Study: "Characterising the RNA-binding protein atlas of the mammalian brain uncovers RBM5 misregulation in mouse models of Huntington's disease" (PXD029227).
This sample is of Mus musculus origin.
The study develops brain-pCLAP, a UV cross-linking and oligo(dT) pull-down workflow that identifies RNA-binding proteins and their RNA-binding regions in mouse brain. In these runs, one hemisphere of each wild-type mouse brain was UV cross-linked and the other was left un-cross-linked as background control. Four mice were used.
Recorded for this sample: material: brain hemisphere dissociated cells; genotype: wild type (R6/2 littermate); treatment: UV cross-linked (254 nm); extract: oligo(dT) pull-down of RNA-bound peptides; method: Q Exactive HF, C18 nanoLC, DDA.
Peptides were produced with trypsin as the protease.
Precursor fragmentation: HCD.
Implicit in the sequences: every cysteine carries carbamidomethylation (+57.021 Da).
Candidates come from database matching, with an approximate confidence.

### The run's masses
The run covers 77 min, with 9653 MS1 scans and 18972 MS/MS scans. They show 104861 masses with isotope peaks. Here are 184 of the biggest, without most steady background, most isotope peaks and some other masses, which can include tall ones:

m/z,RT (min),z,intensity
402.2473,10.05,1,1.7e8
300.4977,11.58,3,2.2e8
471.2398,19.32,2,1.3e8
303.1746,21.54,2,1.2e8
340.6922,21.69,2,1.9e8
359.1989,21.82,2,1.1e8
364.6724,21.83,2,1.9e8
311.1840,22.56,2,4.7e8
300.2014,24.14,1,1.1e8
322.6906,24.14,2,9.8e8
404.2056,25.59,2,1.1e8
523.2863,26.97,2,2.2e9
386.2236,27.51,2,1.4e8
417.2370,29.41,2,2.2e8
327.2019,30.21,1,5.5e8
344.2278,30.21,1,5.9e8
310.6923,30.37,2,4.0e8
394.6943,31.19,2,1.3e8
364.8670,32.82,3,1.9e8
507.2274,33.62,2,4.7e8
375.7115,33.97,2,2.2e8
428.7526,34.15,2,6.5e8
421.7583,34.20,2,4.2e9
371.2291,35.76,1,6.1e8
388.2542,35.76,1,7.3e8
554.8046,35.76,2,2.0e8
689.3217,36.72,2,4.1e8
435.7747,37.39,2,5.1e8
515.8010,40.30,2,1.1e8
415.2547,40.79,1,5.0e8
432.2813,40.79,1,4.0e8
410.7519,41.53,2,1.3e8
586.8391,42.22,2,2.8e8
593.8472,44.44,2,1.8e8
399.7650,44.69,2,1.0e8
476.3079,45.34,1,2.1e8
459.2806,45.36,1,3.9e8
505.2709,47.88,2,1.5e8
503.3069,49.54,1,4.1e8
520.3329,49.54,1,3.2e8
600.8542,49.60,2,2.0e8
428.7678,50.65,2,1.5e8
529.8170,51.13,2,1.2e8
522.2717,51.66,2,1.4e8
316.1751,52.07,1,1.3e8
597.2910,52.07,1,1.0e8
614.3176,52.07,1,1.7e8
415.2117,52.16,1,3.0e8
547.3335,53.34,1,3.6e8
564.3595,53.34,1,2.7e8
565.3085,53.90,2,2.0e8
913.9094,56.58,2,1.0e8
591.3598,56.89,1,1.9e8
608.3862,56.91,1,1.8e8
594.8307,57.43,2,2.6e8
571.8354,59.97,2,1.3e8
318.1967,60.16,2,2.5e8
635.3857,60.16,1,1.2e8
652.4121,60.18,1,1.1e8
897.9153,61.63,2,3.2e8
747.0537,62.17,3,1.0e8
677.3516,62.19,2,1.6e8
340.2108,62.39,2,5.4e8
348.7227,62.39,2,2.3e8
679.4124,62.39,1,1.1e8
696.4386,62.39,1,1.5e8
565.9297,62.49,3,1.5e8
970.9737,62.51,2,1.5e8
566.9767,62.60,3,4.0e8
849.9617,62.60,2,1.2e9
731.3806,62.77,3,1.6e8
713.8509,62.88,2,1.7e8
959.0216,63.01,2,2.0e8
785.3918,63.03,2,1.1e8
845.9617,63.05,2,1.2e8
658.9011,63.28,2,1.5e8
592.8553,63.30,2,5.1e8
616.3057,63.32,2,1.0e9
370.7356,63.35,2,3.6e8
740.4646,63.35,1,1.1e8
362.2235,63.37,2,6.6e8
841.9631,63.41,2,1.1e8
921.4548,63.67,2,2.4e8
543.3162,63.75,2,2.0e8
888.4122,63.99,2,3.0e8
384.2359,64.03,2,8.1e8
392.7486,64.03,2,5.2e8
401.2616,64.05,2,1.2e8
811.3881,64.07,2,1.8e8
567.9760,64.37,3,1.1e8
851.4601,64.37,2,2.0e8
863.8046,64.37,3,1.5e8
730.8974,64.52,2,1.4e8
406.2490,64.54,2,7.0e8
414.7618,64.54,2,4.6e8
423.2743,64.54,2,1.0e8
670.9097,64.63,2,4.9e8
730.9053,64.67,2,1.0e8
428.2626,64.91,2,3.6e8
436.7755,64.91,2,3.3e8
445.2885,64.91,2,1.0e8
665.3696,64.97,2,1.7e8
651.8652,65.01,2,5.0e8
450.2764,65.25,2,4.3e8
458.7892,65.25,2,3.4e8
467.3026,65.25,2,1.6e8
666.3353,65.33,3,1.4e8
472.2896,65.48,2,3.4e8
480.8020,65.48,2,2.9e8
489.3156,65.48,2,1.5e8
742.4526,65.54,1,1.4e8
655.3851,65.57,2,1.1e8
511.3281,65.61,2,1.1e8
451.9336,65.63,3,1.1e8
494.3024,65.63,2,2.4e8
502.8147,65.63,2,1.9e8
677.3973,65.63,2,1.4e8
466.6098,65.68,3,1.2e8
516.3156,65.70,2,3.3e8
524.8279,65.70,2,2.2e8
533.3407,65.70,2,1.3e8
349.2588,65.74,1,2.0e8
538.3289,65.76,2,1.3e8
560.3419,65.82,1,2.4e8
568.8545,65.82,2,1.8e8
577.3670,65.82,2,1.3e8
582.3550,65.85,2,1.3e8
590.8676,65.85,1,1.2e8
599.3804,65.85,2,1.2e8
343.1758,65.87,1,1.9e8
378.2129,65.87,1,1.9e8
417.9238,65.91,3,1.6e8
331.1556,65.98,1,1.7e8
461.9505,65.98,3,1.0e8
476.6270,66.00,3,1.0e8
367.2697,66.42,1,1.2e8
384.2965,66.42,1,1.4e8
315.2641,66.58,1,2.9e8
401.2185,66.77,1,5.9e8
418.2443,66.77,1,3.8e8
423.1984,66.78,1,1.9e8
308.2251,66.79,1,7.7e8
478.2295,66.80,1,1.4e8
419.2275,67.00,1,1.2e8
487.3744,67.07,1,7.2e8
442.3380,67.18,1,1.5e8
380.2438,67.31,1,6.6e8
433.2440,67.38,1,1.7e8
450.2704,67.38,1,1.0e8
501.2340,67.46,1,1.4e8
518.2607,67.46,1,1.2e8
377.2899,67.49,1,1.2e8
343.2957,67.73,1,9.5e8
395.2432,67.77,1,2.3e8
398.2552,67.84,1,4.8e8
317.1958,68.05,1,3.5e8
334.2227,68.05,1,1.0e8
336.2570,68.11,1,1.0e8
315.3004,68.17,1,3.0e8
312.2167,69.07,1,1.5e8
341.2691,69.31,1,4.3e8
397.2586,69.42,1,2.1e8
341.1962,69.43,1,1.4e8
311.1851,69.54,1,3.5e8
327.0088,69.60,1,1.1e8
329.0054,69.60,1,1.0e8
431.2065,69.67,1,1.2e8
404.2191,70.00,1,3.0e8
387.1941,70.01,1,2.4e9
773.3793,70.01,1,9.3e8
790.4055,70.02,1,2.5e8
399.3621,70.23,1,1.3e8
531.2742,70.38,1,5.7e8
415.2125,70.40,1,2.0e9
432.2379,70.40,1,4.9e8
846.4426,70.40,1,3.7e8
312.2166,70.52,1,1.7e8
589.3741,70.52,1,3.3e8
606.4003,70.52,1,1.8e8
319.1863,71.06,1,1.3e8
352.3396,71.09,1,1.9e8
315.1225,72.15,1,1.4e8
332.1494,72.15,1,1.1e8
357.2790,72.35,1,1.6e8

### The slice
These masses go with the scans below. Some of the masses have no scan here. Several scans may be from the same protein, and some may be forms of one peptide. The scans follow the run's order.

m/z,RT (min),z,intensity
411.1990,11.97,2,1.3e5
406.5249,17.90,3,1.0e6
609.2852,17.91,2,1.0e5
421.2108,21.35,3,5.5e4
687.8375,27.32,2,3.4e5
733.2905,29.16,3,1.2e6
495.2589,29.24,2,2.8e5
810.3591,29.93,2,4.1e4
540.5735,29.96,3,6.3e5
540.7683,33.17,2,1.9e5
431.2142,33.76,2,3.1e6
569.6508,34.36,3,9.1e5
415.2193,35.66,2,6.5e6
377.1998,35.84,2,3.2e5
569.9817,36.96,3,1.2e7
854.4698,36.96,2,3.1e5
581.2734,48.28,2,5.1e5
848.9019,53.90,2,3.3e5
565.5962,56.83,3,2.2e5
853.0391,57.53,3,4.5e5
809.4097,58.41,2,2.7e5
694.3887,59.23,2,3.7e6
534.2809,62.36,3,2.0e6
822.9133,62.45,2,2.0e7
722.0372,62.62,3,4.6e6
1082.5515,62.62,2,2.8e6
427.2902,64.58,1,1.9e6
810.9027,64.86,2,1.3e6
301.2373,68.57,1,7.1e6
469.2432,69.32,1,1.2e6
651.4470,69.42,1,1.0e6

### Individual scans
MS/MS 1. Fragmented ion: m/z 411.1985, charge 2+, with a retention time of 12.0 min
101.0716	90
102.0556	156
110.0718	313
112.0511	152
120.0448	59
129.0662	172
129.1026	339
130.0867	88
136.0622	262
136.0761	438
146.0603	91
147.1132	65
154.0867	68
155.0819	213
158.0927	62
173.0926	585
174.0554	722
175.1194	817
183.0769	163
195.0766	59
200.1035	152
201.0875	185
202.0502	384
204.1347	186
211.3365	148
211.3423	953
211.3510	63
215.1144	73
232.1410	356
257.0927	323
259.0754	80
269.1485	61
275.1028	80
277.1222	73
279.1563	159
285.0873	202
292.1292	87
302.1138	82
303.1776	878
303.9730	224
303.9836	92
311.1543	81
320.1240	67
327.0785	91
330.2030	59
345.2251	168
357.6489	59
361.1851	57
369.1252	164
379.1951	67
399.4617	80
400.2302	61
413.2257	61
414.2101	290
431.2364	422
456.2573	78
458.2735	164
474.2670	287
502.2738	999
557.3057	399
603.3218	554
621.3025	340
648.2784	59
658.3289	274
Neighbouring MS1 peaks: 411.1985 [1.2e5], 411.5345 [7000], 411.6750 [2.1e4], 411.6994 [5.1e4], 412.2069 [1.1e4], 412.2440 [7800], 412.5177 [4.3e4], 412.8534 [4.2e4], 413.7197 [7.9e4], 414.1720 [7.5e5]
Top candidate: AEM[Oxidation]EIGR, 70%; else AEM[Oxidation]ELGR, 10%
These differ only by I and L, which have the same mass.
Peak labels (top candidate):
- immonium E, 102.0556
- y1-NH3, 158.0927
- a2, 173.0926
- y1, 175.1194
- b2-H2O, 183.0769
- b2, 201.0875
- y2-NH3, 215.1144
- y2, 232.1410
- y5-CH4SO++, 279.1563
- y5++, 311.1543
- a3, 320.1240
- y3, 345.2251
- precursor-CH4SO++, 379.1951
- y4-H2O, 456.2573
- y4, 474.2670
- y5-CH4SO, 557.3057
- y5, 621.3025

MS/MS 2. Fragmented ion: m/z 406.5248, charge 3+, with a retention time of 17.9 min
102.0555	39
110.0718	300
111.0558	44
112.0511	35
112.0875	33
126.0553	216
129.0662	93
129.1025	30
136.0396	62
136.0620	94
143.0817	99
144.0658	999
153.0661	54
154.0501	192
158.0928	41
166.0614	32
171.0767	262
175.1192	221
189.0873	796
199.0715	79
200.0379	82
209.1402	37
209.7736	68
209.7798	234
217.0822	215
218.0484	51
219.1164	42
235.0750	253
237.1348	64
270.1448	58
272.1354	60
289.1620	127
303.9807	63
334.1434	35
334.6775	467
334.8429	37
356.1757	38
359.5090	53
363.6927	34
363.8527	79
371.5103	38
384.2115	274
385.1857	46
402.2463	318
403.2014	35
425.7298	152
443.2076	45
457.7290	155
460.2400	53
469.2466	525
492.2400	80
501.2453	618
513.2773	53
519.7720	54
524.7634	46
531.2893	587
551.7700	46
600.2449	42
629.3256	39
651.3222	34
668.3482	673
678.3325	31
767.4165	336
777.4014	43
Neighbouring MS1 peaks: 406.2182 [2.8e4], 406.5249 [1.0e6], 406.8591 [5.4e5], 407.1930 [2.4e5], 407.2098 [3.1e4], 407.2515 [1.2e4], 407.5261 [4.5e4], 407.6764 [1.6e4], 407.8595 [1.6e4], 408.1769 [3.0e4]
Top candidate: DTSM[Oxidation]VHELNR, 99%
Peak labels:
- immonium E, 102.0555
- immonium H, 110.0718
- immonium R-NH3, 112.0875
- y1-NH3, 158.0928
- y1, 175.1192
- a2, 189.0873
- b2-H2O, 199.0715
- int. VH-CO, 209.1402
- b2, 217.0822
- int. SM[Oxidation], 235.0750
- int. VH, 237.1348
- y2-NH3, 272.1354
- y2, 289.1620
- int. SM[Oxidation]V, 334.1434
- y5++, 334.6775
- y6++, 384.2115
- y3, 402.2463
- y7-CH4SO++, 425.7298
- y7++, 457.7290
- y8-CH4SO++, 469.2466
- y8-H2O++, 492.2400
- y8++, 501.2453
- y4-H2O, 513.2773
- y9-CH4SO++, 519.7720
- y4, 531.2893
- y9++, 551.7700
- y5-NH3, 651.3222
- y5, 668.3482
- y6, 767.4165

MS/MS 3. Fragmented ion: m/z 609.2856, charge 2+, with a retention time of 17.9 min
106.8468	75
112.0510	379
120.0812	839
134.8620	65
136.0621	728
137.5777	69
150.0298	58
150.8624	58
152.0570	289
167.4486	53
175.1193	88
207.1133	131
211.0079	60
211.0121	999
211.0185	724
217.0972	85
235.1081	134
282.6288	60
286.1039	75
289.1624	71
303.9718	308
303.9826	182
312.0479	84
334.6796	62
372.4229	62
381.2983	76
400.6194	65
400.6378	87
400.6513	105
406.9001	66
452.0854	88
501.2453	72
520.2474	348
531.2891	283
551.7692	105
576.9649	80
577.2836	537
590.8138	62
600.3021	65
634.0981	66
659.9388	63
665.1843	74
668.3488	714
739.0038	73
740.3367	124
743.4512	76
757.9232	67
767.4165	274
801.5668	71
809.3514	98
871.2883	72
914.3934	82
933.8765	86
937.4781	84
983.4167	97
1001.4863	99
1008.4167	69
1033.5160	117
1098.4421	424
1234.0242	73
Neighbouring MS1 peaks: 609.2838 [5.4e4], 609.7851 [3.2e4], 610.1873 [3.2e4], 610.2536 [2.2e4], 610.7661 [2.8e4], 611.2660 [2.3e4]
The same neutral mass as scan 2, in a different charge state and at about the same time. Shared peaks include that scan's y1, y2, y4, y5, y5++, y6, y8++ and y9++.
Top candidate: DTSM[Oxidation]VHELNR, 99%
Peak labels:
- y1, 175.1193
- b3-H2O, 286.1039
- y2, 289.1624
- y5++, 334.6796
- y8++, 501.2453
- y4, 531.2891
- y9++, 551.7692
- precursor-CH4SO++, 577.2836
- y5, 668.3488
- y6, 767.4165
- y8, 1001.4863

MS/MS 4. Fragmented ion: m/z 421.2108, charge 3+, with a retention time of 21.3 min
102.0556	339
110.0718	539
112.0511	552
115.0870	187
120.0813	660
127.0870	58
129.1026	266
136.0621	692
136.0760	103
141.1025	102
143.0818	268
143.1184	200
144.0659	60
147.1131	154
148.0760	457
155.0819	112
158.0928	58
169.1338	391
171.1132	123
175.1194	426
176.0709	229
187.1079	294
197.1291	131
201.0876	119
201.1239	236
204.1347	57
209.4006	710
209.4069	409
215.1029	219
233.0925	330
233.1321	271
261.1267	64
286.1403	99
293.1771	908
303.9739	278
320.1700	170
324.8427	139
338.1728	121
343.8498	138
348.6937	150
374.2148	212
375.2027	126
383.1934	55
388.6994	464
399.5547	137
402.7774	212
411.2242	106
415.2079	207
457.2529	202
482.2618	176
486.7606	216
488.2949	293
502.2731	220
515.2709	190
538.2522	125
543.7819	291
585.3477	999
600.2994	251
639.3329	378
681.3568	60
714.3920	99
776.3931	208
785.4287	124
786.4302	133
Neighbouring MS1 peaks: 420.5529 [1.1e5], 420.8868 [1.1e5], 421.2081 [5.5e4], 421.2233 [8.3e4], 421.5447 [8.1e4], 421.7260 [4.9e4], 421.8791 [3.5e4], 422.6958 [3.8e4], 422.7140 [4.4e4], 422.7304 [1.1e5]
Top candidate: [Formyl]-FGGPVHHQAQR, 85%
Peak labels:
- immonium H, 110.0718
- immonium F, 120.0813
- a1, 148.0760
- y1-NH3, 158.0928
- y1, 175.1194
- b1, 176.0709
- b2, 233.0925
- y5++, 320.1700
- y8+++, 324.8427
- y9+++, 343.8498
- y3, 374.2148
- y6++, 388.6994
- precursor-H2O+++, 415.2079
- y8++, 486.7606
- y4, 502.2731
- y9++, 515.2709
- y10++, 543.7819
- y5, 639.3329
- y6, 776.3931

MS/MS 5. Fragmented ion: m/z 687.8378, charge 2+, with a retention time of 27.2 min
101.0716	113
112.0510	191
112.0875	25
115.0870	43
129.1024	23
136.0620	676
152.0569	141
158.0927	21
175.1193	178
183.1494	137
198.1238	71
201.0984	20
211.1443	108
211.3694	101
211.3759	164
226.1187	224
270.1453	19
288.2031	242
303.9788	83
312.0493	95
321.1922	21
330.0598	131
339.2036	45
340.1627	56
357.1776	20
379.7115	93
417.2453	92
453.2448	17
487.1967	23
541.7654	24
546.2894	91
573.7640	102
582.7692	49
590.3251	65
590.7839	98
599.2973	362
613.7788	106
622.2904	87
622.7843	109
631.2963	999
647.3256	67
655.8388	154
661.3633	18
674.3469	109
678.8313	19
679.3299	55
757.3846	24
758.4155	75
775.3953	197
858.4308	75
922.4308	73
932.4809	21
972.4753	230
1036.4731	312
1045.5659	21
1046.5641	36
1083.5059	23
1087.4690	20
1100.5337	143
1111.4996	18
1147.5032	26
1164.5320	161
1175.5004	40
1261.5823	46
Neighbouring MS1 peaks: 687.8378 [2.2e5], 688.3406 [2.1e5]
Top candidate: LPQNM[Oxidation]TQEELR, 99%
Peak labels:
- immonium Q, 101.0716
- immonium R-NH3, 112.0875
- y1-NH3, 158.0927
- y1, 175.1193
- a2, 183.1494
- int. PQ-CO, 198.1238
- b2, 211.1443
- int. PQ, 226.1187
- y2, 288.2031
- b3-H2O, 321.1922
- b3, 339.2036
- int. PQN, 340.1627
- y3, 417.2453
- b4, 453.2448
- int. PQNM[Oxidation], 487.1967
- y4, 546.2894
- y9-H2O++, 573.7640
- y9++, 582.7692
- y10-CH4SO++, 599.2973
- y10-H2O++, 622.2904
- y10-NH3++, 622.7843
- y10++, 631.2963
- precursor-CH4SO++, 655.8388
- y5, 674.3469
- precursor-H2O++, 678.8313
- precursor-NH3++, 679.3299
- y6-H2O, 757.3846
- y6, 775.3953
- y7-CH4SO, 858.4308
- y7, 922.4308
- y8-CH4SO, 972.4753
- y8, 1036.4731
- b9, 1087.4690
- y9-CH4SO, 1100.5337
- y9-NH3, 1147.5032
- y9, 1164.5320
- y10, 1261.5823

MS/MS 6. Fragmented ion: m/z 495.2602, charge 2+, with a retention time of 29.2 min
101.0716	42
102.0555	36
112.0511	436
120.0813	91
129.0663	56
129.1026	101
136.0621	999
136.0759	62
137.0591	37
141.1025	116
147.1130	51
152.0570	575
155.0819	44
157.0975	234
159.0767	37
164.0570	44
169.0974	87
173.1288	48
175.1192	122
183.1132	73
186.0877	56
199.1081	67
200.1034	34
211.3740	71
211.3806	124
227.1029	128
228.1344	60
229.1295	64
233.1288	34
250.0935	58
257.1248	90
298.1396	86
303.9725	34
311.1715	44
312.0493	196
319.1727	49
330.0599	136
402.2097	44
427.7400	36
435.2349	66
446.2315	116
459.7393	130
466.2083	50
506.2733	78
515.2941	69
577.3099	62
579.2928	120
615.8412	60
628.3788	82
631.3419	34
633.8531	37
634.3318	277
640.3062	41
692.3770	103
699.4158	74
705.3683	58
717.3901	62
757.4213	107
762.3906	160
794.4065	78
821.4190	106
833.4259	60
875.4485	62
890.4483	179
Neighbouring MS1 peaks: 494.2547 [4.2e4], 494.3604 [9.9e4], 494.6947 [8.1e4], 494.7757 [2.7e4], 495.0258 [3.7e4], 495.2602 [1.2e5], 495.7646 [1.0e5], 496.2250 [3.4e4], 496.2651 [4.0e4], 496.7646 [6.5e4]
Top candidate: APEILM[Oxidation]GSR, 90%
Peak labels:
- immonium E, 102.0555
- a2, 141.1025
- b2, 169.0974
- y1, 175.1192
- b3, 298.1396
- y3, 319.1727
- y7-H2O++, 402.2097
- y8-CH4SO++, 427.7400
- y8++, 459.7393
- y4, 466.2083
- y5-CH4SO, 515.2941
- y5, 579.2928
- y6-CH4SO, 628.3788
- y6, 692.3770
- y7-CH4SO, 757.4213
- y7, 821.4190

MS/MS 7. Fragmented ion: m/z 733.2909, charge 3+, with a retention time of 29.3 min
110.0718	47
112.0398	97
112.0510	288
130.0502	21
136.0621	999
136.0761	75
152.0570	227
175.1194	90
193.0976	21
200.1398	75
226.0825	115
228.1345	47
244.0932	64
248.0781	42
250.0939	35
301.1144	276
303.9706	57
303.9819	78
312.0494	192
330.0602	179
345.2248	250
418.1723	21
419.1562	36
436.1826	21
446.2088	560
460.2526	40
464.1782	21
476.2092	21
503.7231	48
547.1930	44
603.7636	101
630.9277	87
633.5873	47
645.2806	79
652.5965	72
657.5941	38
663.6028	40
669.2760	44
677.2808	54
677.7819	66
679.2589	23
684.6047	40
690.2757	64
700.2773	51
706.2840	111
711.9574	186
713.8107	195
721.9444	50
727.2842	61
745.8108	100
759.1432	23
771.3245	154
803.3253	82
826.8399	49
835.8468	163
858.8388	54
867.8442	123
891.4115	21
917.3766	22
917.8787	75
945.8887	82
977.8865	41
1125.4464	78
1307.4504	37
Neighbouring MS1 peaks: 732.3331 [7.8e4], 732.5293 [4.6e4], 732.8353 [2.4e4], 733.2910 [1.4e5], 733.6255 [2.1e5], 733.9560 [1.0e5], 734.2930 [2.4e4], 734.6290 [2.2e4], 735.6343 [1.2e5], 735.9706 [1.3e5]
Top candidate: [Acetyl]-SNGYEDHM[Oxidation]AEDCRDDIGR, 99%
Peak labels:
- immonium H, 110.0718
- b1, 130.0502
- immonium Y, 136.0761
- y1, 175.1194
- b2-H2O, 226.0825
- b2, 244.0932
- b3, 301.1144
- y3, 345.2248
- a4, 436.1826
- y7++, 446.2088
- y4, 460.2526
- b4, 464.1782
- y8++, 503.7231
- int. DCRD, 547.1930
- y10++, 603.7636
- y11-CH4SO++, 645.2806
- y11++, 677.2808
- y11++ iso1, 677.7819
- y17+++, 690.2757
- precursor-CH4SO+++, 711.9574
- y12-CH4SO++, 713.8107
- precursor-H2O+++, 727.2842
- y12++, 745.8108
- y13-CH4SO++, 771.3245
- y13++, 803.3253
- y14-CH4SO++, 835.8468
- y14-H2O++, 858.8388
- y14++, 867.8442
- y7, 891.4115
- y16-CH4SO++, 945.8887
- y16++, 977.8865
- b11, 1307.4504

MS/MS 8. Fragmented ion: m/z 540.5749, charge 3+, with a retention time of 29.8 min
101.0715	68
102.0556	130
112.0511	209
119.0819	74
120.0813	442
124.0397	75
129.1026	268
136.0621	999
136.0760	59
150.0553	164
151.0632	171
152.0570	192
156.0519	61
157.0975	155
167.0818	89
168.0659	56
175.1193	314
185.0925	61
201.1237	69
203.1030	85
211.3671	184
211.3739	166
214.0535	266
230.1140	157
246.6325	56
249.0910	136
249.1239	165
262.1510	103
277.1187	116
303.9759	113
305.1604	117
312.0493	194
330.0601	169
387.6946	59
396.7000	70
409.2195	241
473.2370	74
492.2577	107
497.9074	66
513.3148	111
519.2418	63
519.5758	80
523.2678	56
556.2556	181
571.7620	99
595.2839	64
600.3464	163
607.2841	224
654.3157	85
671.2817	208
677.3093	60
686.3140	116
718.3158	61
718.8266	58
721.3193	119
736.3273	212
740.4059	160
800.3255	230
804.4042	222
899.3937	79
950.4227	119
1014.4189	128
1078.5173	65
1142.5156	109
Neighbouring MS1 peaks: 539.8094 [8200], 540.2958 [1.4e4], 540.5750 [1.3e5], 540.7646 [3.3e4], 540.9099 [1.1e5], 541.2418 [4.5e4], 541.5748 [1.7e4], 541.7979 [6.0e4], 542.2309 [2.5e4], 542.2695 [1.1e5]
Top candidate: TM[Oxidation]TQKDVEDM[Oxidation]FSR, 99%
Peak labels:
- immonium Q, 101.0715
- immonium E, 102.0556
- immonium F, 120.0813
- y1, 175.1193
- b2-CH4SO, 185.0925
- b2, 249.0910
- y2, 262.1510
- y3, 409.2195
- int. TQKD, 473.2370
- y4-CH4SO, 492.2577
- precursor-CH4SO+++, 519.2418
- precursor-CH4SO+++ iso1, 519.5758
- y4, 556.2556
- y9++, 571.7620
- y5-CH4SO, 607.2841
- y11-CH4SO++, 654.3157
- y5, 671.2817
- y11-H2O++, 677.3093
- y11++, 686.3140
- b6, 721.3193
- y6-CH4SO, 736.3273
- y6, 800.3255
- y7, 899.3937
- y8-CH4SO, 950.4227
- y8, 1014.4189
- y9-CH4SO, 1078.5173
- y9, 1142.5156

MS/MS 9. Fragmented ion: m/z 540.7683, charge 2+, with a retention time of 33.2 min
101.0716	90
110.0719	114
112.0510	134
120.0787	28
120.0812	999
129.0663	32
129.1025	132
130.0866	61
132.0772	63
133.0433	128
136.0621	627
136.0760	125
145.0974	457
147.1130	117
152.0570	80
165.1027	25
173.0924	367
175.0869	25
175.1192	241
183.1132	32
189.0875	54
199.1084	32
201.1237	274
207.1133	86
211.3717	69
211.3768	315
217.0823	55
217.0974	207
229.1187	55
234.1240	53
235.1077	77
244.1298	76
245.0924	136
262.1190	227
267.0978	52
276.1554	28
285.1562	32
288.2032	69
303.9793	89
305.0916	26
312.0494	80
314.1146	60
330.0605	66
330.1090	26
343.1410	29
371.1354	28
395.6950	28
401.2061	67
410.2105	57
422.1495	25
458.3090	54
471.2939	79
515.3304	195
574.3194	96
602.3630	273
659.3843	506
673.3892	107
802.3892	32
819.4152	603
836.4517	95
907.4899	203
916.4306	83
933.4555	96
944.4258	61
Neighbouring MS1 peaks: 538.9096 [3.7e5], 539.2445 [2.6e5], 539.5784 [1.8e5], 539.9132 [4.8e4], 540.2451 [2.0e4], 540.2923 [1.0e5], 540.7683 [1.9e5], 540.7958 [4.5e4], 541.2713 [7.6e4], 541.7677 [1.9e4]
Top candidate: FNCGSGGIIR, 99%
Peak labels:
- immonium F, 120.0812
- immonium C(cam), 133.0433
- y1, 175.1192
- a2, 234.1240
- b2-NH3, 245.0924
- b2, 262.1190
- y2, 288.2032
- int. CGS, 305.0916
- y8-H2O++, 401.2061
- y8++, 410.2105
- b3, 422.1495
- y4, 458.3090
- y5, 515.3304
- y6, 602.3630
- y7, 659.3843
- y8-NH3, 802.3892
- y8, 819.4152
- y9-NH3, 916.4306
- y9, 933.4555
Likely interfering peptide: TAAYVNAIEK [z=2] - y1 147.1130, b2 173.0924, b3 244.1298, y2 276.1554, y5 574.3194, y6 673.3892, y7 836.4517, y8 907.4899

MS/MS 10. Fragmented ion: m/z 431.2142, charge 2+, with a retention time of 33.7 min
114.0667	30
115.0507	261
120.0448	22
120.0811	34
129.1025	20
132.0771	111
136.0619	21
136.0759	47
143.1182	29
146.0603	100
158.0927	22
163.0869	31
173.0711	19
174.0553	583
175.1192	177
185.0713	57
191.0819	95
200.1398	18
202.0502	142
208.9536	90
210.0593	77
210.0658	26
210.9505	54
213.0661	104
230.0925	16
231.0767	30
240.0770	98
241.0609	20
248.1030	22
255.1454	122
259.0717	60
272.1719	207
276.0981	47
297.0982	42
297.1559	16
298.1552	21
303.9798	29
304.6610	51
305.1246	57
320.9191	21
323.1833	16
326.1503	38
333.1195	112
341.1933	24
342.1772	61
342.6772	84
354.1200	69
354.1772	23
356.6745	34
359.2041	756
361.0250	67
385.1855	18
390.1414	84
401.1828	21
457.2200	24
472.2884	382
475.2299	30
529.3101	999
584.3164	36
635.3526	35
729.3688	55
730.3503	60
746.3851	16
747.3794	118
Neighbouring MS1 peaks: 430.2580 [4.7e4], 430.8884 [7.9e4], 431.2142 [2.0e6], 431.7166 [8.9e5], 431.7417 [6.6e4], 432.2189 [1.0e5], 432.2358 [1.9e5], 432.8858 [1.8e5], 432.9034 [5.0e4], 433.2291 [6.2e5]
Top candidate: GGW[Dioxidation]GISPR, 90%
Peak labels:
- b2, 115.0507
- y1-NH3, 158.0927
- y1, 175.1192
- int. GW[Dioxidation]-CO, 248.1030
- y2-NH3, 255.1454
- y2, 272.1719
- int. GW[Dioxidation], 276.0981
- a3, 305.1246
- b3, 333.1195
- y3-H2O, 341.1933
- y3-NH3, 342.1772
- y3, 359.2041
- b4, 390.1414
- y4, 472.2884
- y5, 529.3101
- y6-H2O, 729.3688
- y6-NH3, 730.3503
- y6, 747.3794

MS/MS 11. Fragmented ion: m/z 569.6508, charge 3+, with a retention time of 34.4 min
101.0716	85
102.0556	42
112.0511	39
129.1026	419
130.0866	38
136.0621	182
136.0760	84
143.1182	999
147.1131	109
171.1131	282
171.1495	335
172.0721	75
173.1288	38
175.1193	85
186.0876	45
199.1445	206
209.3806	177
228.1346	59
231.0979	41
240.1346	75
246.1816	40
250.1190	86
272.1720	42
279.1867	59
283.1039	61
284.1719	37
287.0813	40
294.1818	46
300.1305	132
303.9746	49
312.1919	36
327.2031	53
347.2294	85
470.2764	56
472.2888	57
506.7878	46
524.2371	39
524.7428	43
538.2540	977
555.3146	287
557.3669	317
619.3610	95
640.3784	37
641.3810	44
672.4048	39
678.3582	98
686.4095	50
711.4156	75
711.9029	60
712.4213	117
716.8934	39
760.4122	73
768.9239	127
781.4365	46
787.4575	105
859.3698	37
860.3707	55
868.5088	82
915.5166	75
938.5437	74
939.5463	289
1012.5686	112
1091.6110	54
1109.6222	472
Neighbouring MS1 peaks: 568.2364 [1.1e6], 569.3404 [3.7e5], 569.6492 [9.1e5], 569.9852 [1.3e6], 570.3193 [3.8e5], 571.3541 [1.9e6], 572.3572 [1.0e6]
Top candidate: GLNGQKPPGATEPITVK, 90%
Peak labels:
- immonium Q, 101.0716
- immonium E, 102.0556
- y1-H2O, 129.1026
- y1-NH3, 130.0866
- a2, 143.1182
- y1, 147.1131
- b2, 171.1131
- int. NG, 172.0721
- int. GQ, 186.0876
- int. LN, 228.1346
- int. TE, 231.0979
- y2, 246.1816
- y5++, 279.1867
- int. PIT-H2O, 294.1818
- int. NGQ, 300.1305
- int. PIT, 312.1919
- y3, 347.2294
- y10++, 506.7878
- y11++, 555.3146
- y5, 557.3669
- y12++, 619.3610
- b7-NH3, 678.3582
- y6, 686.4095
- y14++, 711.9029
- y15-NH3++, 760.4122
- y15++, 768.9239
- y7, 787.4575
- y9, 915.5166
- y10, 1012.5686
- y11-H2O, 1091.6110
- y11, 1109.6222
Likely interfering peptide: VVAGVATALAHK [z=2] - b2 199.1445, y2 284.1719, b4 327.2031, y6 640.3784, y7 711.4156, y10 938.5437

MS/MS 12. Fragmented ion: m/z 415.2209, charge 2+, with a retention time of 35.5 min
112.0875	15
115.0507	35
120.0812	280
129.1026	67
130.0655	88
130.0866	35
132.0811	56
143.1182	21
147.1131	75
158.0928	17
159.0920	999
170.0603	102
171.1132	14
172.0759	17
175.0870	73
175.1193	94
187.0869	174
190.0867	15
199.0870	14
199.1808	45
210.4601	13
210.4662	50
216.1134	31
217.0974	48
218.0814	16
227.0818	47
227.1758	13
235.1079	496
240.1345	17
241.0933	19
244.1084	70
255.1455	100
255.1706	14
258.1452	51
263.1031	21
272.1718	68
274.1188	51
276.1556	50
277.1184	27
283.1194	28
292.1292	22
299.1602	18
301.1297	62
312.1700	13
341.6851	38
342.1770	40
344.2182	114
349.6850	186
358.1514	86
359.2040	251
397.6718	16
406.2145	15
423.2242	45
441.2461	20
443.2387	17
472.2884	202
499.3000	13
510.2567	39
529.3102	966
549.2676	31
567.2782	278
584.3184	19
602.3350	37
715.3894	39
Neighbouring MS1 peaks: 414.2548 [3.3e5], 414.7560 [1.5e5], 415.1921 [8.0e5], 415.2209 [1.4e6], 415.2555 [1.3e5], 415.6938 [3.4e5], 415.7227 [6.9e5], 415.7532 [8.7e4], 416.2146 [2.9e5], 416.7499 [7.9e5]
Relative to scan 10, this peptide measures about 31.99 Da lighter. The peaks in common include scan 10's b2, y1, y2, y3, y4 and y5. Shifted by that mass: that scan's b3 to 301.1297, b4 to 358.1514, y6 to 715.3894.
Top candidate: GGWGISPR, 99%
Peak labels:
- immonium R-NH3, 112.0875
- b2, 115.0507
- int. GI-CO, 143.1182
- y1-NH3, 158.0928
- immonium W, 159.0920
- int. GI, 171.1132
- y1, 175.1193
- int. GW-CO, 216.1134
- int. GIS-H2O, 240.1345
- int. GW, 244.1084
- y2-NH3, 255.1455
- int. GIS, 258.1452
- y2, 272.1718
- b3-H2O, 283.1194
- b3, 301.1297
- y3-NH3, 342.1770
- y6-NH3++, 349.6850
- b4, 358.1514
- y3, 359.2040
- precursor-H2O++, 406.2145
- y4, 472.2884
- y5, 529.3102
- y6, 715.3894

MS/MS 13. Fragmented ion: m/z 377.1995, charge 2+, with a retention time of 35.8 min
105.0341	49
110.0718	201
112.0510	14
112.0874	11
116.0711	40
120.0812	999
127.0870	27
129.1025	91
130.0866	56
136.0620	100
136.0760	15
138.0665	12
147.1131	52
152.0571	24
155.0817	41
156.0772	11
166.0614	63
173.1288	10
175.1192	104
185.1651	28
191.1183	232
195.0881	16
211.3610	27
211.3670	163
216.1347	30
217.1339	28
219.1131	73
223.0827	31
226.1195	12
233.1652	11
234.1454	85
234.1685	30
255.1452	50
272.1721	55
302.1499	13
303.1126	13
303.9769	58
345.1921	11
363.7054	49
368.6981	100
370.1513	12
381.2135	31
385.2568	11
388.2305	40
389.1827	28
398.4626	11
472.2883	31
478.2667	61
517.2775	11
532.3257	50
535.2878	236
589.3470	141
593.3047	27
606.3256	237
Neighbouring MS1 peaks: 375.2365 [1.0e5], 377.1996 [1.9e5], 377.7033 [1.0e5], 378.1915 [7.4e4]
Top candidate: FAGPFSK, 99%
Peak labels:
- immonium F, 120.0812
- int. GP-CO, 127.0870
- y1-H2O, 129.1025
- y1-NH3, 130.0866
- y1, 147.1131
- int. GP, 155.0817
- a2, 191.1183
- y2-H2O, 216.1347
- b2, 219.1131
- int. AGP, 226.1195
- y2, 234.1454
- int. GPF, 302.1499
- y3, 381.2135
- int. GPFS, 389.1827
- y4, 478.2667
- y5-H2O, 517.2775
- y5, 535.2878
- y6, 606.3256

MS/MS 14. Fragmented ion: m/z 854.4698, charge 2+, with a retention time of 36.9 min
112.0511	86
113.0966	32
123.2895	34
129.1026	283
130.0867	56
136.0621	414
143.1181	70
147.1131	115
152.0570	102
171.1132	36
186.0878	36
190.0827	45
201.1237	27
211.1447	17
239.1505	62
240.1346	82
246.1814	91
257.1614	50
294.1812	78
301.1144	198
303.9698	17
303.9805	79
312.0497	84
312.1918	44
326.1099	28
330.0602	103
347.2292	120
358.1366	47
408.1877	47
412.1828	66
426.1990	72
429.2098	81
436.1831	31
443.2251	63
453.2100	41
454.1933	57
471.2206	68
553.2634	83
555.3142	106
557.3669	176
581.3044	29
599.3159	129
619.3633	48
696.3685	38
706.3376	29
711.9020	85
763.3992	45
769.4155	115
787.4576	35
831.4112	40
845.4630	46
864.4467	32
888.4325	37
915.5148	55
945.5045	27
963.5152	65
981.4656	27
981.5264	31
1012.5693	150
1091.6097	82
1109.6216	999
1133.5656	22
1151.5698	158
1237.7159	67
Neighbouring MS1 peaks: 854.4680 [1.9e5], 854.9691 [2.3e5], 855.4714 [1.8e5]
Compared with scan 11, this peptide measures about 0.99 Da heavier. Recurring here: scan 11's y5, y7, y9, y10, y11, y11++, y12++ and y14++. Shifted by that mass, divided by the ion's charge: that scan's y15++ to 769.4155.
Top candidate: GLN[Deamidated]GQKPPGATEPITVK, 99%
Peak labels:
- y1-H2O, 129.1026
- y1-NH3, 130.0867
- a2, 143.1181
- y1, 147.1131
- b2, 171.1132
- int. GQ, 186.0878
- int. TV, 201.1237
- int. PI, 211.1447
- y2, 246.1814
- int. QK, 257.1614
- int. PIT-H2O, 294.1812
- int. N[Deamidated]GQ, 301.1144
- int. PIT, 312.1918
- y3, 347.2292
- int. N[Deamidated]GQK, 429.2098
- a5, 443.2251
- b5-H2O, 453.2100
- b5-NH3, 454.1933
- b5, 471.2206
- int. PPGATE, 553.2634
- y11++, 555.3142
- y5, 557.3669
- b6-H2O, 581.3044
- b6, 599.3159
- y12++, 619.3633
- b7, 696.3685
- y14++, 711.9020
- y15++, 769.4155
- y7, 787.4576
- precursor-H2O++, 845.4630
- y9, 915.5148
- y10, 1012.5693
- y11-H2O, 1091.6097
- y11, 1109.6216
- b12-H2O, 1133.5656
- b12, 1151.5698
- y12, 1237.7159

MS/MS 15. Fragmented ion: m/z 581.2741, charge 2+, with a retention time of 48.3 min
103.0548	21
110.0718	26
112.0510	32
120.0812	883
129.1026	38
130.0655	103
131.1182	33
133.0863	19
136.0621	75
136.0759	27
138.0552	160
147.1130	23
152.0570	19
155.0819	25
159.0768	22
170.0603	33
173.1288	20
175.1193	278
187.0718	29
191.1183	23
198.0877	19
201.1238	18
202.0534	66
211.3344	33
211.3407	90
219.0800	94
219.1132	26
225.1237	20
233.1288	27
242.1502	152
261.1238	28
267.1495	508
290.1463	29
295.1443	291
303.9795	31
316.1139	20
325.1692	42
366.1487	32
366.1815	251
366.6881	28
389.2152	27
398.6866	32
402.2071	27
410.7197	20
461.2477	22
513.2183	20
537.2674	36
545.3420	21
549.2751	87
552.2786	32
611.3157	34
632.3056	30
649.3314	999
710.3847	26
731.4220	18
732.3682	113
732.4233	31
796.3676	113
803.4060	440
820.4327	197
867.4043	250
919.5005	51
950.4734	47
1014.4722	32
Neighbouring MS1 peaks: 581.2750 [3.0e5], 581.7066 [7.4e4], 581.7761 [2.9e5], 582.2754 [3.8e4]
Top candidate: FFAM[Oxidation]PYVDR, 99%
Peak labels:
- immonium F, 120.0812
- immonium Y, 136.0759
- y1, 175.1193
- int. FA-CO, 191.1183
- int. AM[Oxidation], 219.0800
- int. FA, 219.1132
- int. PY-CO, 233.1288
- int. PY, 261.1238
- a2, 267.1495
- y2, 290.1463
- b2, 295.1443
- y5++, 325.1692
- int. FAM[Oxidation], 366.1487
- b3, 366.1815
- y6-CH4SO++, 366.6881
- y3, 389.2152
- y6++, 398.6866
- b4, 513.2183
- precursor-CH4SO++, 549.2751
- y4, 552.2786
- y5-NH3, 632.3056
- y5, 649.3314
- y6-CH4SO, 732.3682
- y6, 796.3676
- y7-CH4SO, 803.4060
- y7, 867.4043
- y8-CH4SO, 950.4734
- y8, 1014.4722

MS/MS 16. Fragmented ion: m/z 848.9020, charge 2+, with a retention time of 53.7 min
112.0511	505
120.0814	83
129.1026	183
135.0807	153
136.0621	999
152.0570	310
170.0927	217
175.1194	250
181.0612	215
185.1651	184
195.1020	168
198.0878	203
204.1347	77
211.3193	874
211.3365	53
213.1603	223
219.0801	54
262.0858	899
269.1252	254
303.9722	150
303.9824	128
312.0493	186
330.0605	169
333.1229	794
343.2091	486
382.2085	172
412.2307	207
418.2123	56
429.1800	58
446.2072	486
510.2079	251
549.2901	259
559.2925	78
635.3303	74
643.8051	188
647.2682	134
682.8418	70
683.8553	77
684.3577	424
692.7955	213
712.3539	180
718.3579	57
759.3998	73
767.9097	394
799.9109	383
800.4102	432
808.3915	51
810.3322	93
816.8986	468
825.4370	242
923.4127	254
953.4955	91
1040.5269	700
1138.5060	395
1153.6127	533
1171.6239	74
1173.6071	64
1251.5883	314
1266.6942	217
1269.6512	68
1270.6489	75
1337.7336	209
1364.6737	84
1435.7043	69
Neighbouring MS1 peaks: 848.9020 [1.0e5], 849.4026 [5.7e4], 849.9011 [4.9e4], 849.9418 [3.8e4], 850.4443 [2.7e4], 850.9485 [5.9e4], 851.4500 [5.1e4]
Top candidate: NM[Oxidation]ALLSQLYHS[Phospho]PAR, 99%
Peak labels:
- y1, 175.1194
- b2-CH4SO, 198.0878
- int. M[Oxidation]A, 219.0801
- b2, 262.0858
- b3-CH4SO, 269.1252
- b3, 333.1229
- y3, 343.2091
- b4-CH4SO, 382.2085
- y4-H3PO4, 412.2307
- a4, 418.2123
- b4-NH3, 429.1800
- b4, 446.2072
- y4, 510.2079
- y5-H3PO4, 549.2901
- b5, 559.2925
- y5, 647.2682
- y11++, 682.8418
- y6-H3PO4, 712.3539
- y12++, 718.3579
- precursor-H3PO4++, 799.9109
- precursor-H3PO4++ iso1, 800.4102
- y6, 810.3322
- precursor-CH4SO++, 816.8986
- y7-H3PO4, 825.4370
- y7, 923.4127
- y8-H3PO4, 953.4955
- y9-H3PO4, 1040.5269
- y9, 1138.5060
- y10-H3PO4, 1153.6127
- y10, 1251.5883
- y11-H3PO4, 1266.6942
- y12-H3PO4, 1337.7336
- y11, 1364.6737
- y12, 1435.7043

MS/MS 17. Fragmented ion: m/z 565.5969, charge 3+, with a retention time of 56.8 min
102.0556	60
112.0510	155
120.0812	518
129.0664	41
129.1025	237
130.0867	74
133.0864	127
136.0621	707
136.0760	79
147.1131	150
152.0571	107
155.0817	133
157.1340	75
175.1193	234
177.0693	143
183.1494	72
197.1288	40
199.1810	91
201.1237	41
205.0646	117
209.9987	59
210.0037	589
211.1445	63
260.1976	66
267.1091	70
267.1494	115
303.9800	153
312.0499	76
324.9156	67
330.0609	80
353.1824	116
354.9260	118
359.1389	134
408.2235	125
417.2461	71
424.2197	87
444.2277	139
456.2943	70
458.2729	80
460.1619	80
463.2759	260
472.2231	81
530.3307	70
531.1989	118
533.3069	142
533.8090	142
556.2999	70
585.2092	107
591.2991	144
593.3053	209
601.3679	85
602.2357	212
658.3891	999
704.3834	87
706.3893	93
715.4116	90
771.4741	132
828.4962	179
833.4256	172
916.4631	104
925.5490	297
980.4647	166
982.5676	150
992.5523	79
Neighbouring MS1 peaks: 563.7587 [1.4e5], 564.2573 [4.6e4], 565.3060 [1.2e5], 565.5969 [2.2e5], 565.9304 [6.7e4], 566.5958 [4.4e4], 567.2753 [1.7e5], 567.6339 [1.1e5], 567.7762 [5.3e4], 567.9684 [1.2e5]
Top candidate: CGNQAAIM[Oxidation]ELDDTLK, 90%
Peak labels:
- immonium E, 102.0556
- y1-H2O, 129.1025
- y1-NH3, 130.0867
- y1, 147.1131
- y2, 260.1976
- b4, 460.1619
- b5, 531.1989
- b6-NH3, 585.2092
- y5, 591.2991
- b6, 602.2357
- y6, 704.3834
- y7, 833.4256
- y8-CH4SO, 916.4631
- y8, 980.4647
Likely interfering peptide: M[Oxidation]GPGIGAILER [z=2] - y1 175.1193, b2 205.0646, b4 359.1389, y3 417.2461, b5 472.2231, y4 530.3307, y5 601.3679, y6 658.3891, y7 771.4741, y8 828.4962, y9 925.5490, y10 982.5676

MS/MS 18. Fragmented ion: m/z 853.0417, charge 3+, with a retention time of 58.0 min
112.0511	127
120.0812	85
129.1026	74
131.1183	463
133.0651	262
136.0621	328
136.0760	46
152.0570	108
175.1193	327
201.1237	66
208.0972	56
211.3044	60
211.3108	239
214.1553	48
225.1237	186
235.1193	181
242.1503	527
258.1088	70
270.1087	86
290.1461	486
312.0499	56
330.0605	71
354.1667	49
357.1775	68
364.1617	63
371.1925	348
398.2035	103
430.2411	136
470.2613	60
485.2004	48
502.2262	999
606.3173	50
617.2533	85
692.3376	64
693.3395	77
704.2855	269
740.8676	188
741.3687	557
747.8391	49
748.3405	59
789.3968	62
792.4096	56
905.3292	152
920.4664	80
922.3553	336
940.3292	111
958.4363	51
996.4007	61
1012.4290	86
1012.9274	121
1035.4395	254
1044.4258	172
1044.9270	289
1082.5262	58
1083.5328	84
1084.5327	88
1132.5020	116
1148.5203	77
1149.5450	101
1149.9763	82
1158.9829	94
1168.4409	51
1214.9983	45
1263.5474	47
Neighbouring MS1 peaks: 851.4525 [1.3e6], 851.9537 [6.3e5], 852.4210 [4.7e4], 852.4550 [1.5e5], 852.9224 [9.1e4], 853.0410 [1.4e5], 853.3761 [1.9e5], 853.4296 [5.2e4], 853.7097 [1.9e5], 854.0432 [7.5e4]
Top candidate: LQEVPHEGPM[Oxidation]CDLLW[Dioxidation]SDPDDR, 75%; else LQEVPHEGP[Oxidation]MCDLLW[Dioxidation]SDPDDR, 5%; else LQEVP[Oxidation]HEGPMCDLLW[Dioxidation]SDPDDR, 5%; else LQEVPH[Oxidation]EGPMCDLLW[Dioxidation]SDPDDR, 5%
The fragments leave the site open.
Peak labels (top candidate):
- y1, 175.1193
- a2, 214.1553
- b2-NH3, 225.1237
- int. PH, 235.1193
- b2, 242.1503
- int. QE, 258.1088
- y2, 290.1461
- b3-NH3, 354.1667
- int. QEV, 357.1775
- int. PHE, 364.1617
- b3, 371.1925
- b4, 470.2613
- y4-NH3, 485.2004
- y4, 502.2262
- y5, 617.2533
- y6, 704.2855
- y7-NH3, 905.3292
- y7, 922.3553
- y17-CH4SO++, 1012.4290
- y17-CH4SO++ iso1, 1012.9274
- y8, 1035.4395
- y17++, 1044.4258
- y17++ iso1, 1044.9270
- y9, 1148.5203
- y19-NH3++, 1149.9763
- y10, 1263.5474

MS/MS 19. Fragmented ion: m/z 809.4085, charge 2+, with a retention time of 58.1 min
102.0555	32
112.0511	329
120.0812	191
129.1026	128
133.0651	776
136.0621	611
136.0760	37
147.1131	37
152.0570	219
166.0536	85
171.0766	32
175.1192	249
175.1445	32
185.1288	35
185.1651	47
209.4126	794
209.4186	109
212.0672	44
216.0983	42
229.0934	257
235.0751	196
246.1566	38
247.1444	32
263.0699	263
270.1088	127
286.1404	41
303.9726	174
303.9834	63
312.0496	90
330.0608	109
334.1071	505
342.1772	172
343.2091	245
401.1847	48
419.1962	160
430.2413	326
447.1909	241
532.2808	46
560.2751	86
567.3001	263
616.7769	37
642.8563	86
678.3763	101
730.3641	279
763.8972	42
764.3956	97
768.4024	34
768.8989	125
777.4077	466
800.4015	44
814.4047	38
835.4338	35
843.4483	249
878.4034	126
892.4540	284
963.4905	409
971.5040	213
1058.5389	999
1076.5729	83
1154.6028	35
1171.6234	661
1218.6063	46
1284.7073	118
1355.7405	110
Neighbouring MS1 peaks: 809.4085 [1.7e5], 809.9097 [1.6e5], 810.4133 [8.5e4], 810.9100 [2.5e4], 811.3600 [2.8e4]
Top candidate: N[Deamidated]M[Oxidation]ALLSQLYHSPAR, 99%
Peak labels:
- immonium Y, 136.0760
- y1, 175.1192
- int. AL, 185.1288
- int. SQ, 216.0983
- a2, 235.0751
- y2, 246.1566
- b2, 263.0699
- b3-CH4SO, 270.1088
- b3, 334.1071
- y3, 343.2091
- a4, 419.1962
- y4, 430.2413
- b4, 447.1909
- a5, 532.2808
- b5, 560.2751
- y5, 567.3001
- y11++, 642.8563
- y12++, 678.3763
- y6, 730.3641
- precursor-CH4SO++, 777.4077
- precursor-H2O++, 800.4015
- y7, 843.4483
- y8, 971.5040
- y9, 1058.5389
- y10-NH3, 1154.6028
- y10, 1171.6234
- y11, 1284.7073
- y12, 1355.7405

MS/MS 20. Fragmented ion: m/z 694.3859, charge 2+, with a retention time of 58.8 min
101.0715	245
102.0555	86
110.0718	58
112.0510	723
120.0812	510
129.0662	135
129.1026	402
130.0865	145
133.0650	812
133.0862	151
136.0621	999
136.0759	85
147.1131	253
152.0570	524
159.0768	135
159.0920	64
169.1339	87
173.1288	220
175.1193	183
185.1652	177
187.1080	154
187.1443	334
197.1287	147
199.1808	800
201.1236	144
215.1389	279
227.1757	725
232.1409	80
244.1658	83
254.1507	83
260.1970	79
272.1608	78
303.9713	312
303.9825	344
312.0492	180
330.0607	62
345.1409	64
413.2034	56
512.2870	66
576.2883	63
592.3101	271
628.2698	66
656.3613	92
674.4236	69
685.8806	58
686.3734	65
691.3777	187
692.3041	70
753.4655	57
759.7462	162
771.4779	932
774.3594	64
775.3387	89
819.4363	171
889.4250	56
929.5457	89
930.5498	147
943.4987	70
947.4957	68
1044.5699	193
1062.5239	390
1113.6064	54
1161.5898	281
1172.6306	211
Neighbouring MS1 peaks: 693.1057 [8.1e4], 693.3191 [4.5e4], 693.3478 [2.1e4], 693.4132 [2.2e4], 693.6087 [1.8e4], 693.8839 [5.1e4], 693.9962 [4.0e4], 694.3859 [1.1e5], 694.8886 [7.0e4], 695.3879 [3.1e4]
Top candidate: ILVDQQVW[Dioxidation]NIK, 90%
Peak labels:
- immonium Q, 101.0715
- y1-H2O, 129.1026
- y1-NH3, 130.0865
- y1, 147.1131
- immonium W, 159.0920
- a2, 199.1808
- b2, 227.1757
- y2, 260.1970
- y4, 592.3101
- y5, 691.3777
- y6, 819.4363
- y7, 947.4957
- y8, 1062.5239
- y9, 1161.5898
Likely interfering peptide: LTGADGTPPGFLLK [z=2] - b2 215.1389, b3 272.1608, y6 674.4236, y7 771.4779, y9 929.5457, y10 1044.5699, y12 1172.6306

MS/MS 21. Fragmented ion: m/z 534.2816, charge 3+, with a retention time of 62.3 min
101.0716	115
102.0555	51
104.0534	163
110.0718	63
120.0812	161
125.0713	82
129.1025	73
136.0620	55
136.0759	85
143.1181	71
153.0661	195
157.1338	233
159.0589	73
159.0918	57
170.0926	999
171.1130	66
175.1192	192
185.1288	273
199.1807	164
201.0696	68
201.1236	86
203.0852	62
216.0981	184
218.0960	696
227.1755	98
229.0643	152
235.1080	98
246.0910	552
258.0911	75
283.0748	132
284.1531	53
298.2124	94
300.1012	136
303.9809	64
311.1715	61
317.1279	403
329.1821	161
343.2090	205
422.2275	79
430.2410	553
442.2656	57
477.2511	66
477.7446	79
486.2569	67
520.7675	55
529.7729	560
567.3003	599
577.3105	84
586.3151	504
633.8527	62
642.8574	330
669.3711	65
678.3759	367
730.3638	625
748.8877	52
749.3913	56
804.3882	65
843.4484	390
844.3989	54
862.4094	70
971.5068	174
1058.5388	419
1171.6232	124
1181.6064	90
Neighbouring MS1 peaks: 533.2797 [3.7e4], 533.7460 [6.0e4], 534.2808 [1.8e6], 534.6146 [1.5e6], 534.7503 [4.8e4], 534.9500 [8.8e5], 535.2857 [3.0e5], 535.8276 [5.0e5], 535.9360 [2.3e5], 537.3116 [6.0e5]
Compared with scan 19, the neutral mass is about 16.98 Da lighter. The peaks in common include that scan's y5, y6, y7, y8, y9, y10, y11++ and y12++. Moved by the same mass: that scan's b2 to 246.0910, b3 to 317.1279.
Top candidate: NMALLSQLYHSPAR, 99%
Peak labels:
- immonium Q, 101.0716
- immonium M, 104.0534
- immonium H, 110.0718
- immonium Y, 136.0759
- int. AL-CO, 157.1338
- y1, 175.1192
- int. AL, 185.1288
- int. LL-CO, 199.1807
- int. LS, 201.1236
- int. MA, 203.0852
- int. SQ, 216.0981
- a2, 218.0960
- int. LL, 227.1755
- b2-NH3, 229.0643
- b2, 246.0910
- y5++, 284.1531
- int. ALL, 298.2124
- b3-NH3, 300.1012
- int. LSQ-H2O, 311.1715
- b3, 317.1279
- int. LSQ, 329.1821
- y3, 343.2090
- y7++, 422.2275
- y4, 430.2410
- int. LLSQ, 442.2656
- y8-H2O++, 477.2511
- y8-NH3++, 477.7446
- y8++, 486.2569
- y9-H2O++, 520.7675
- y9++, 529.7729
- y5, 567.3003
- y10-H2O++, 577.3105
- y10++, 586.3151
- y11-H2O++, 633.8527
- y11++, 642.8574
- y12-H2O++, 669.3711
- y12++, 678.3759
- y6, 730.3638
- y7, 843.4484
- y8, 971.5068
- y9, 1058.5388
- y10, 1171.6232

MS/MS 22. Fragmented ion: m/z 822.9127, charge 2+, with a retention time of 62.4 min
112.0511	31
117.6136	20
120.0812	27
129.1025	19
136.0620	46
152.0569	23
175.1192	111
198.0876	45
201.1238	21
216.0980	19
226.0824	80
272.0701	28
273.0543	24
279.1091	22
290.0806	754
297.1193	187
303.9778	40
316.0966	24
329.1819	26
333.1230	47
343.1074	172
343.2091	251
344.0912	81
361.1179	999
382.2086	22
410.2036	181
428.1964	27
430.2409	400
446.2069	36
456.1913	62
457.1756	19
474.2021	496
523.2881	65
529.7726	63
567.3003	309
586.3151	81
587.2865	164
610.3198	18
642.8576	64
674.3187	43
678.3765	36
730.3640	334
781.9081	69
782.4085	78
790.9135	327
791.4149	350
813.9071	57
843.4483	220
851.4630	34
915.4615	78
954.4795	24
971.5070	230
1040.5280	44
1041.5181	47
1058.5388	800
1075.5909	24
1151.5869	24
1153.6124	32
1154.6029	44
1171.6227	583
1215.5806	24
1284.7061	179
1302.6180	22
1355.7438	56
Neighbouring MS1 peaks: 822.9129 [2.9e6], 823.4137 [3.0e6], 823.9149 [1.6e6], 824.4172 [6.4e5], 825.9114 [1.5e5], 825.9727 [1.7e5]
Against scan 19, this peptide measures about 27.01 Da heavier. The peaks in common include that scan's y7, y8, y9, y10, y11, y11++, y12 and y12++. Shifted by that mass: scan 19's b2 to 290.0806, b3 to 361.1179, b4 to 474.2021, b5 to 587.2865.
Top candidate: [Formyl]-NM[Oxidation]ALLSQLYHSPAR, 75%
Peak labels:
- y1, 175.1192
- int. SQ-H2O, 198.0876
- int. LS, 201.1238
- int. SQ, 216.0980
- b2-CH4SO, 226.0824
- b2-H2O, 272.0701
- b2-NH3, 273.0543
- b2, 290.0806
- b3-CH4SO, 297.1193
- int. LSQ, 329.1819
- a3, 333.1230
- b3-H2O, 343.1074
- y3, 343.2091
- b3-NH3, 344.0912
- b3, 361.1179
- b4-CH4SO, 410.2036
- y4, 430.2409
- a4, 446.2069
- b4-H2O, 456.1913
- b4-NH3, 457.1756
- b4, 474.2021
- b5-CH4SO, 523.2881
- y9++, 529.7726
- y5, 567.3003
- y10++, 586.3151
- b5, 587.2865
- b6-CH4SO, 610.3198
- y11++, 642.8576
- b6, 674.3187
- y12++, 678.3765
- y6, 730.3640
- precursor-CH4SO++, 790.9135
- precursor-CH4SO++ iso1, 791.4149
- precursor-H2O++, 813.9071
- y7, 843.4483
- b8-CH4SO, 851.4630
- b8, 915.4615
- y8-NH3, 954.4795
- y8, 971.5070
- y9-H2O, 1040.5280
- y9-NH3, 1041.5181
- y9, 1058.5388
- b10-CH4SO, 1151.5869
- y10-H2O, 1153.6124
- y10-NH3, 1154.6029
- y10, 1171.6227
- b10, 1215.5806
- y11, 1284.7061
- b11, 1302.6180
- y12, 1355.7438

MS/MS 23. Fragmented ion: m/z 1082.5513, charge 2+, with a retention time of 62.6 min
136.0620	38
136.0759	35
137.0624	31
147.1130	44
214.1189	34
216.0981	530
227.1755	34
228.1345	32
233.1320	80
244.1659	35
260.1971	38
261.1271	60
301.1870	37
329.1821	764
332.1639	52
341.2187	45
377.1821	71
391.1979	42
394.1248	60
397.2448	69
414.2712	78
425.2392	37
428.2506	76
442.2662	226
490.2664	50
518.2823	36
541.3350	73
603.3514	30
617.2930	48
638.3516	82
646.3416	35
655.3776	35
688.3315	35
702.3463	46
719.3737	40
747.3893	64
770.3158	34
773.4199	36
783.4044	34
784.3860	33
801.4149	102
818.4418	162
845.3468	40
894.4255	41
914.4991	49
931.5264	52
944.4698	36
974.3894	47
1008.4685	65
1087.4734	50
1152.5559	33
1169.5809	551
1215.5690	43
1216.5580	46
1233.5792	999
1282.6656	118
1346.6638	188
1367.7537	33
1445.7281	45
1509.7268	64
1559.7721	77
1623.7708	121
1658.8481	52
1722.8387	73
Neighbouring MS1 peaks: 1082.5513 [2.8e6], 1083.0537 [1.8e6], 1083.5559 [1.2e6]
Top candidate: TNLIVNYLPQNM[Oxidation]TQEELK, 99%
Peak labels:
- immonium Y, 136.0759
- y1, 147.1130
- int. VN, 214.1189
- b2, 216.0981
- int. LI, 227.1755
- int. NL, 228.1345
- y2, 260.1971
- a3, 301.1870
- b3, 329.1821
- int. NLI, 341.2187
- int. VNY, 377.1821
- int. NYL, 391.1979
- a4, 414.2712
- b4-NH3, 425.2392
- b4, 442.2662
- int. IVNY, 490.2664
- y4, 518.2823
- b5, 541.3350
- y10++, 617.2930
- b6-NH3, 638.3516
- y5, 646.3416
- b6, 655.3776
- y6, 747.3893
- b7-NH3, 801.4149
- b7, 818.4418
- y7, 894.4255
- b8-NH3, 914.4991
- b8, 931.5264
- y8-CH4SO, 944.4698
- y8, 1008.4685
- y10-CH4SO, 1169.5809
- y10-H2O, 1215.5690
- y10-NH3, 1216.5580
- y10, 1233.5792
- y11-CH4SO, 1282.6656
- y11, 1346.6638
- y12-CH4SO, 1445.7281
- y12, 1509.7268
- y13-CH4SO, 1559.7721
- y13, 1623.7708
- y14-CH4SO, 1658.8481
- y14, 1722.8387

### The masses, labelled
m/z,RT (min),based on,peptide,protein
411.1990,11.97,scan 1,AEM[Oxidation]EIGR (uncertain),"Gpm6b (or a close relative), if the peptide is right"
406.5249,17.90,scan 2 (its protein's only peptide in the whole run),DTSM[Oxidation]VHELNR,Sec61a2 (rests on one peptide)
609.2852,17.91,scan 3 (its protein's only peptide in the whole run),DTSM[Oxidation]VHELNR,Sec61a2 (rests on one peptide)
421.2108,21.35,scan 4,[Formyl]-FGGPVHHQAQR,Elavl1
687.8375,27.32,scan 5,LPQNM[Oxidation]TQEELR,Elavl1
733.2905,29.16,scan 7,[Acetyl]-SNGYEDHM[Oxidation]AEDCRDDIGR,Elavl1
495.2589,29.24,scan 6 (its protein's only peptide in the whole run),APEILM[Oxidation]GSR,Nlk (rests on one peptide)
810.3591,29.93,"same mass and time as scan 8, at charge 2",TM[Oxidation]TQKDVEDM[Oxidation]FSR,Elavl1
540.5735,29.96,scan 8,TM[Oxidation]TQKDVEDM[Oxidation]FSR,Elavl1
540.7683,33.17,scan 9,FNCGSGGIIR,Rbm12b2
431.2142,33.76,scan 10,GGW[Dioxidation]GISPR,Ppp2ca (or a close relative)
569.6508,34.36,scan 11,GLNGQKPPGATEPITVK,Elavl2
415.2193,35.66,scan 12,GGWGISPR,Ppp2ca (or a close relative)
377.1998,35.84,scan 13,FAGPFSK,Nf1
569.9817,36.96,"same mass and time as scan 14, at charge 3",GLN[Deamidated]GQKPPGATEPITVK,Elavl2
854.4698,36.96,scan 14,GLN[Deamidated]GQKPPGATEPITVK,Elavl2
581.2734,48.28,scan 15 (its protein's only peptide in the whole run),FFAM[Oxidation]PYVDR,Mrpl47 (rests on one peptide)
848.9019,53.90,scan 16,NM[Oxidation]ALLSQLYHS[Phospho]PAR,Elavl1
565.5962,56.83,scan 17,CGNQAAIM[Oxidation]ELDDTLK,Ppp2ca (or a close relative)
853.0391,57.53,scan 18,LQEVPHEGPM[Oxidation]CDLLW[Dioxidation]SDPDDR (site uncertain),Ppp2ca (or a close relative)
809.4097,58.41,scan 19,N[Deamidated]M[Oxidation]ALLSQLYHSPAR,Elavl1
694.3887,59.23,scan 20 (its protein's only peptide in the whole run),ILVDQQVW[Dioxidation]NIK,Fastkd2 (rests on one peptide)
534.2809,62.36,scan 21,NMALLSQLYHSPAR,Elavl1
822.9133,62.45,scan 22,[Formyl]-NM[Oxidation]ALLSQLYHSPAR (uncertain),"Elavl1, if the peptide is right"
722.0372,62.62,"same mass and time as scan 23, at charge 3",TNLIVNYLPQNM[Oxidation]TQEELK,Elavl2
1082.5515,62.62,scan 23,TNLIVNYLPQNM[Oxidation]TQEELK,Elavl2
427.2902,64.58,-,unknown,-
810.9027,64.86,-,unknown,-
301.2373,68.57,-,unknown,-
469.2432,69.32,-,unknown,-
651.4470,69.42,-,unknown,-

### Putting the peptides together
- Scans 4, 5, 7, 8, 16, 19 and 21: 5 peptides of ELAV-like protein 1 (Elavl1, P70372). These scans cover residues 2-19, 27-37, 116-128, 192-205 and 207-217 of its 326 residues. Scan 22 may belong here too.
- Scans 10, 12, 17 and 18: 3 peptides of Serine/threonine-protein phosphatase 2A catalytic subunit alpha isoform (Ppp2ca, P63330). These scans cover residues 186-214 and 269-283 of its 309 residues. Each could also come from a close relative.
- Scans 11, 14 and 23: 2 peptides of ELAV-like protein 2 (Elavl2, Q60899). These scans cover residues 39-56 and 185-201 of its 360 residues.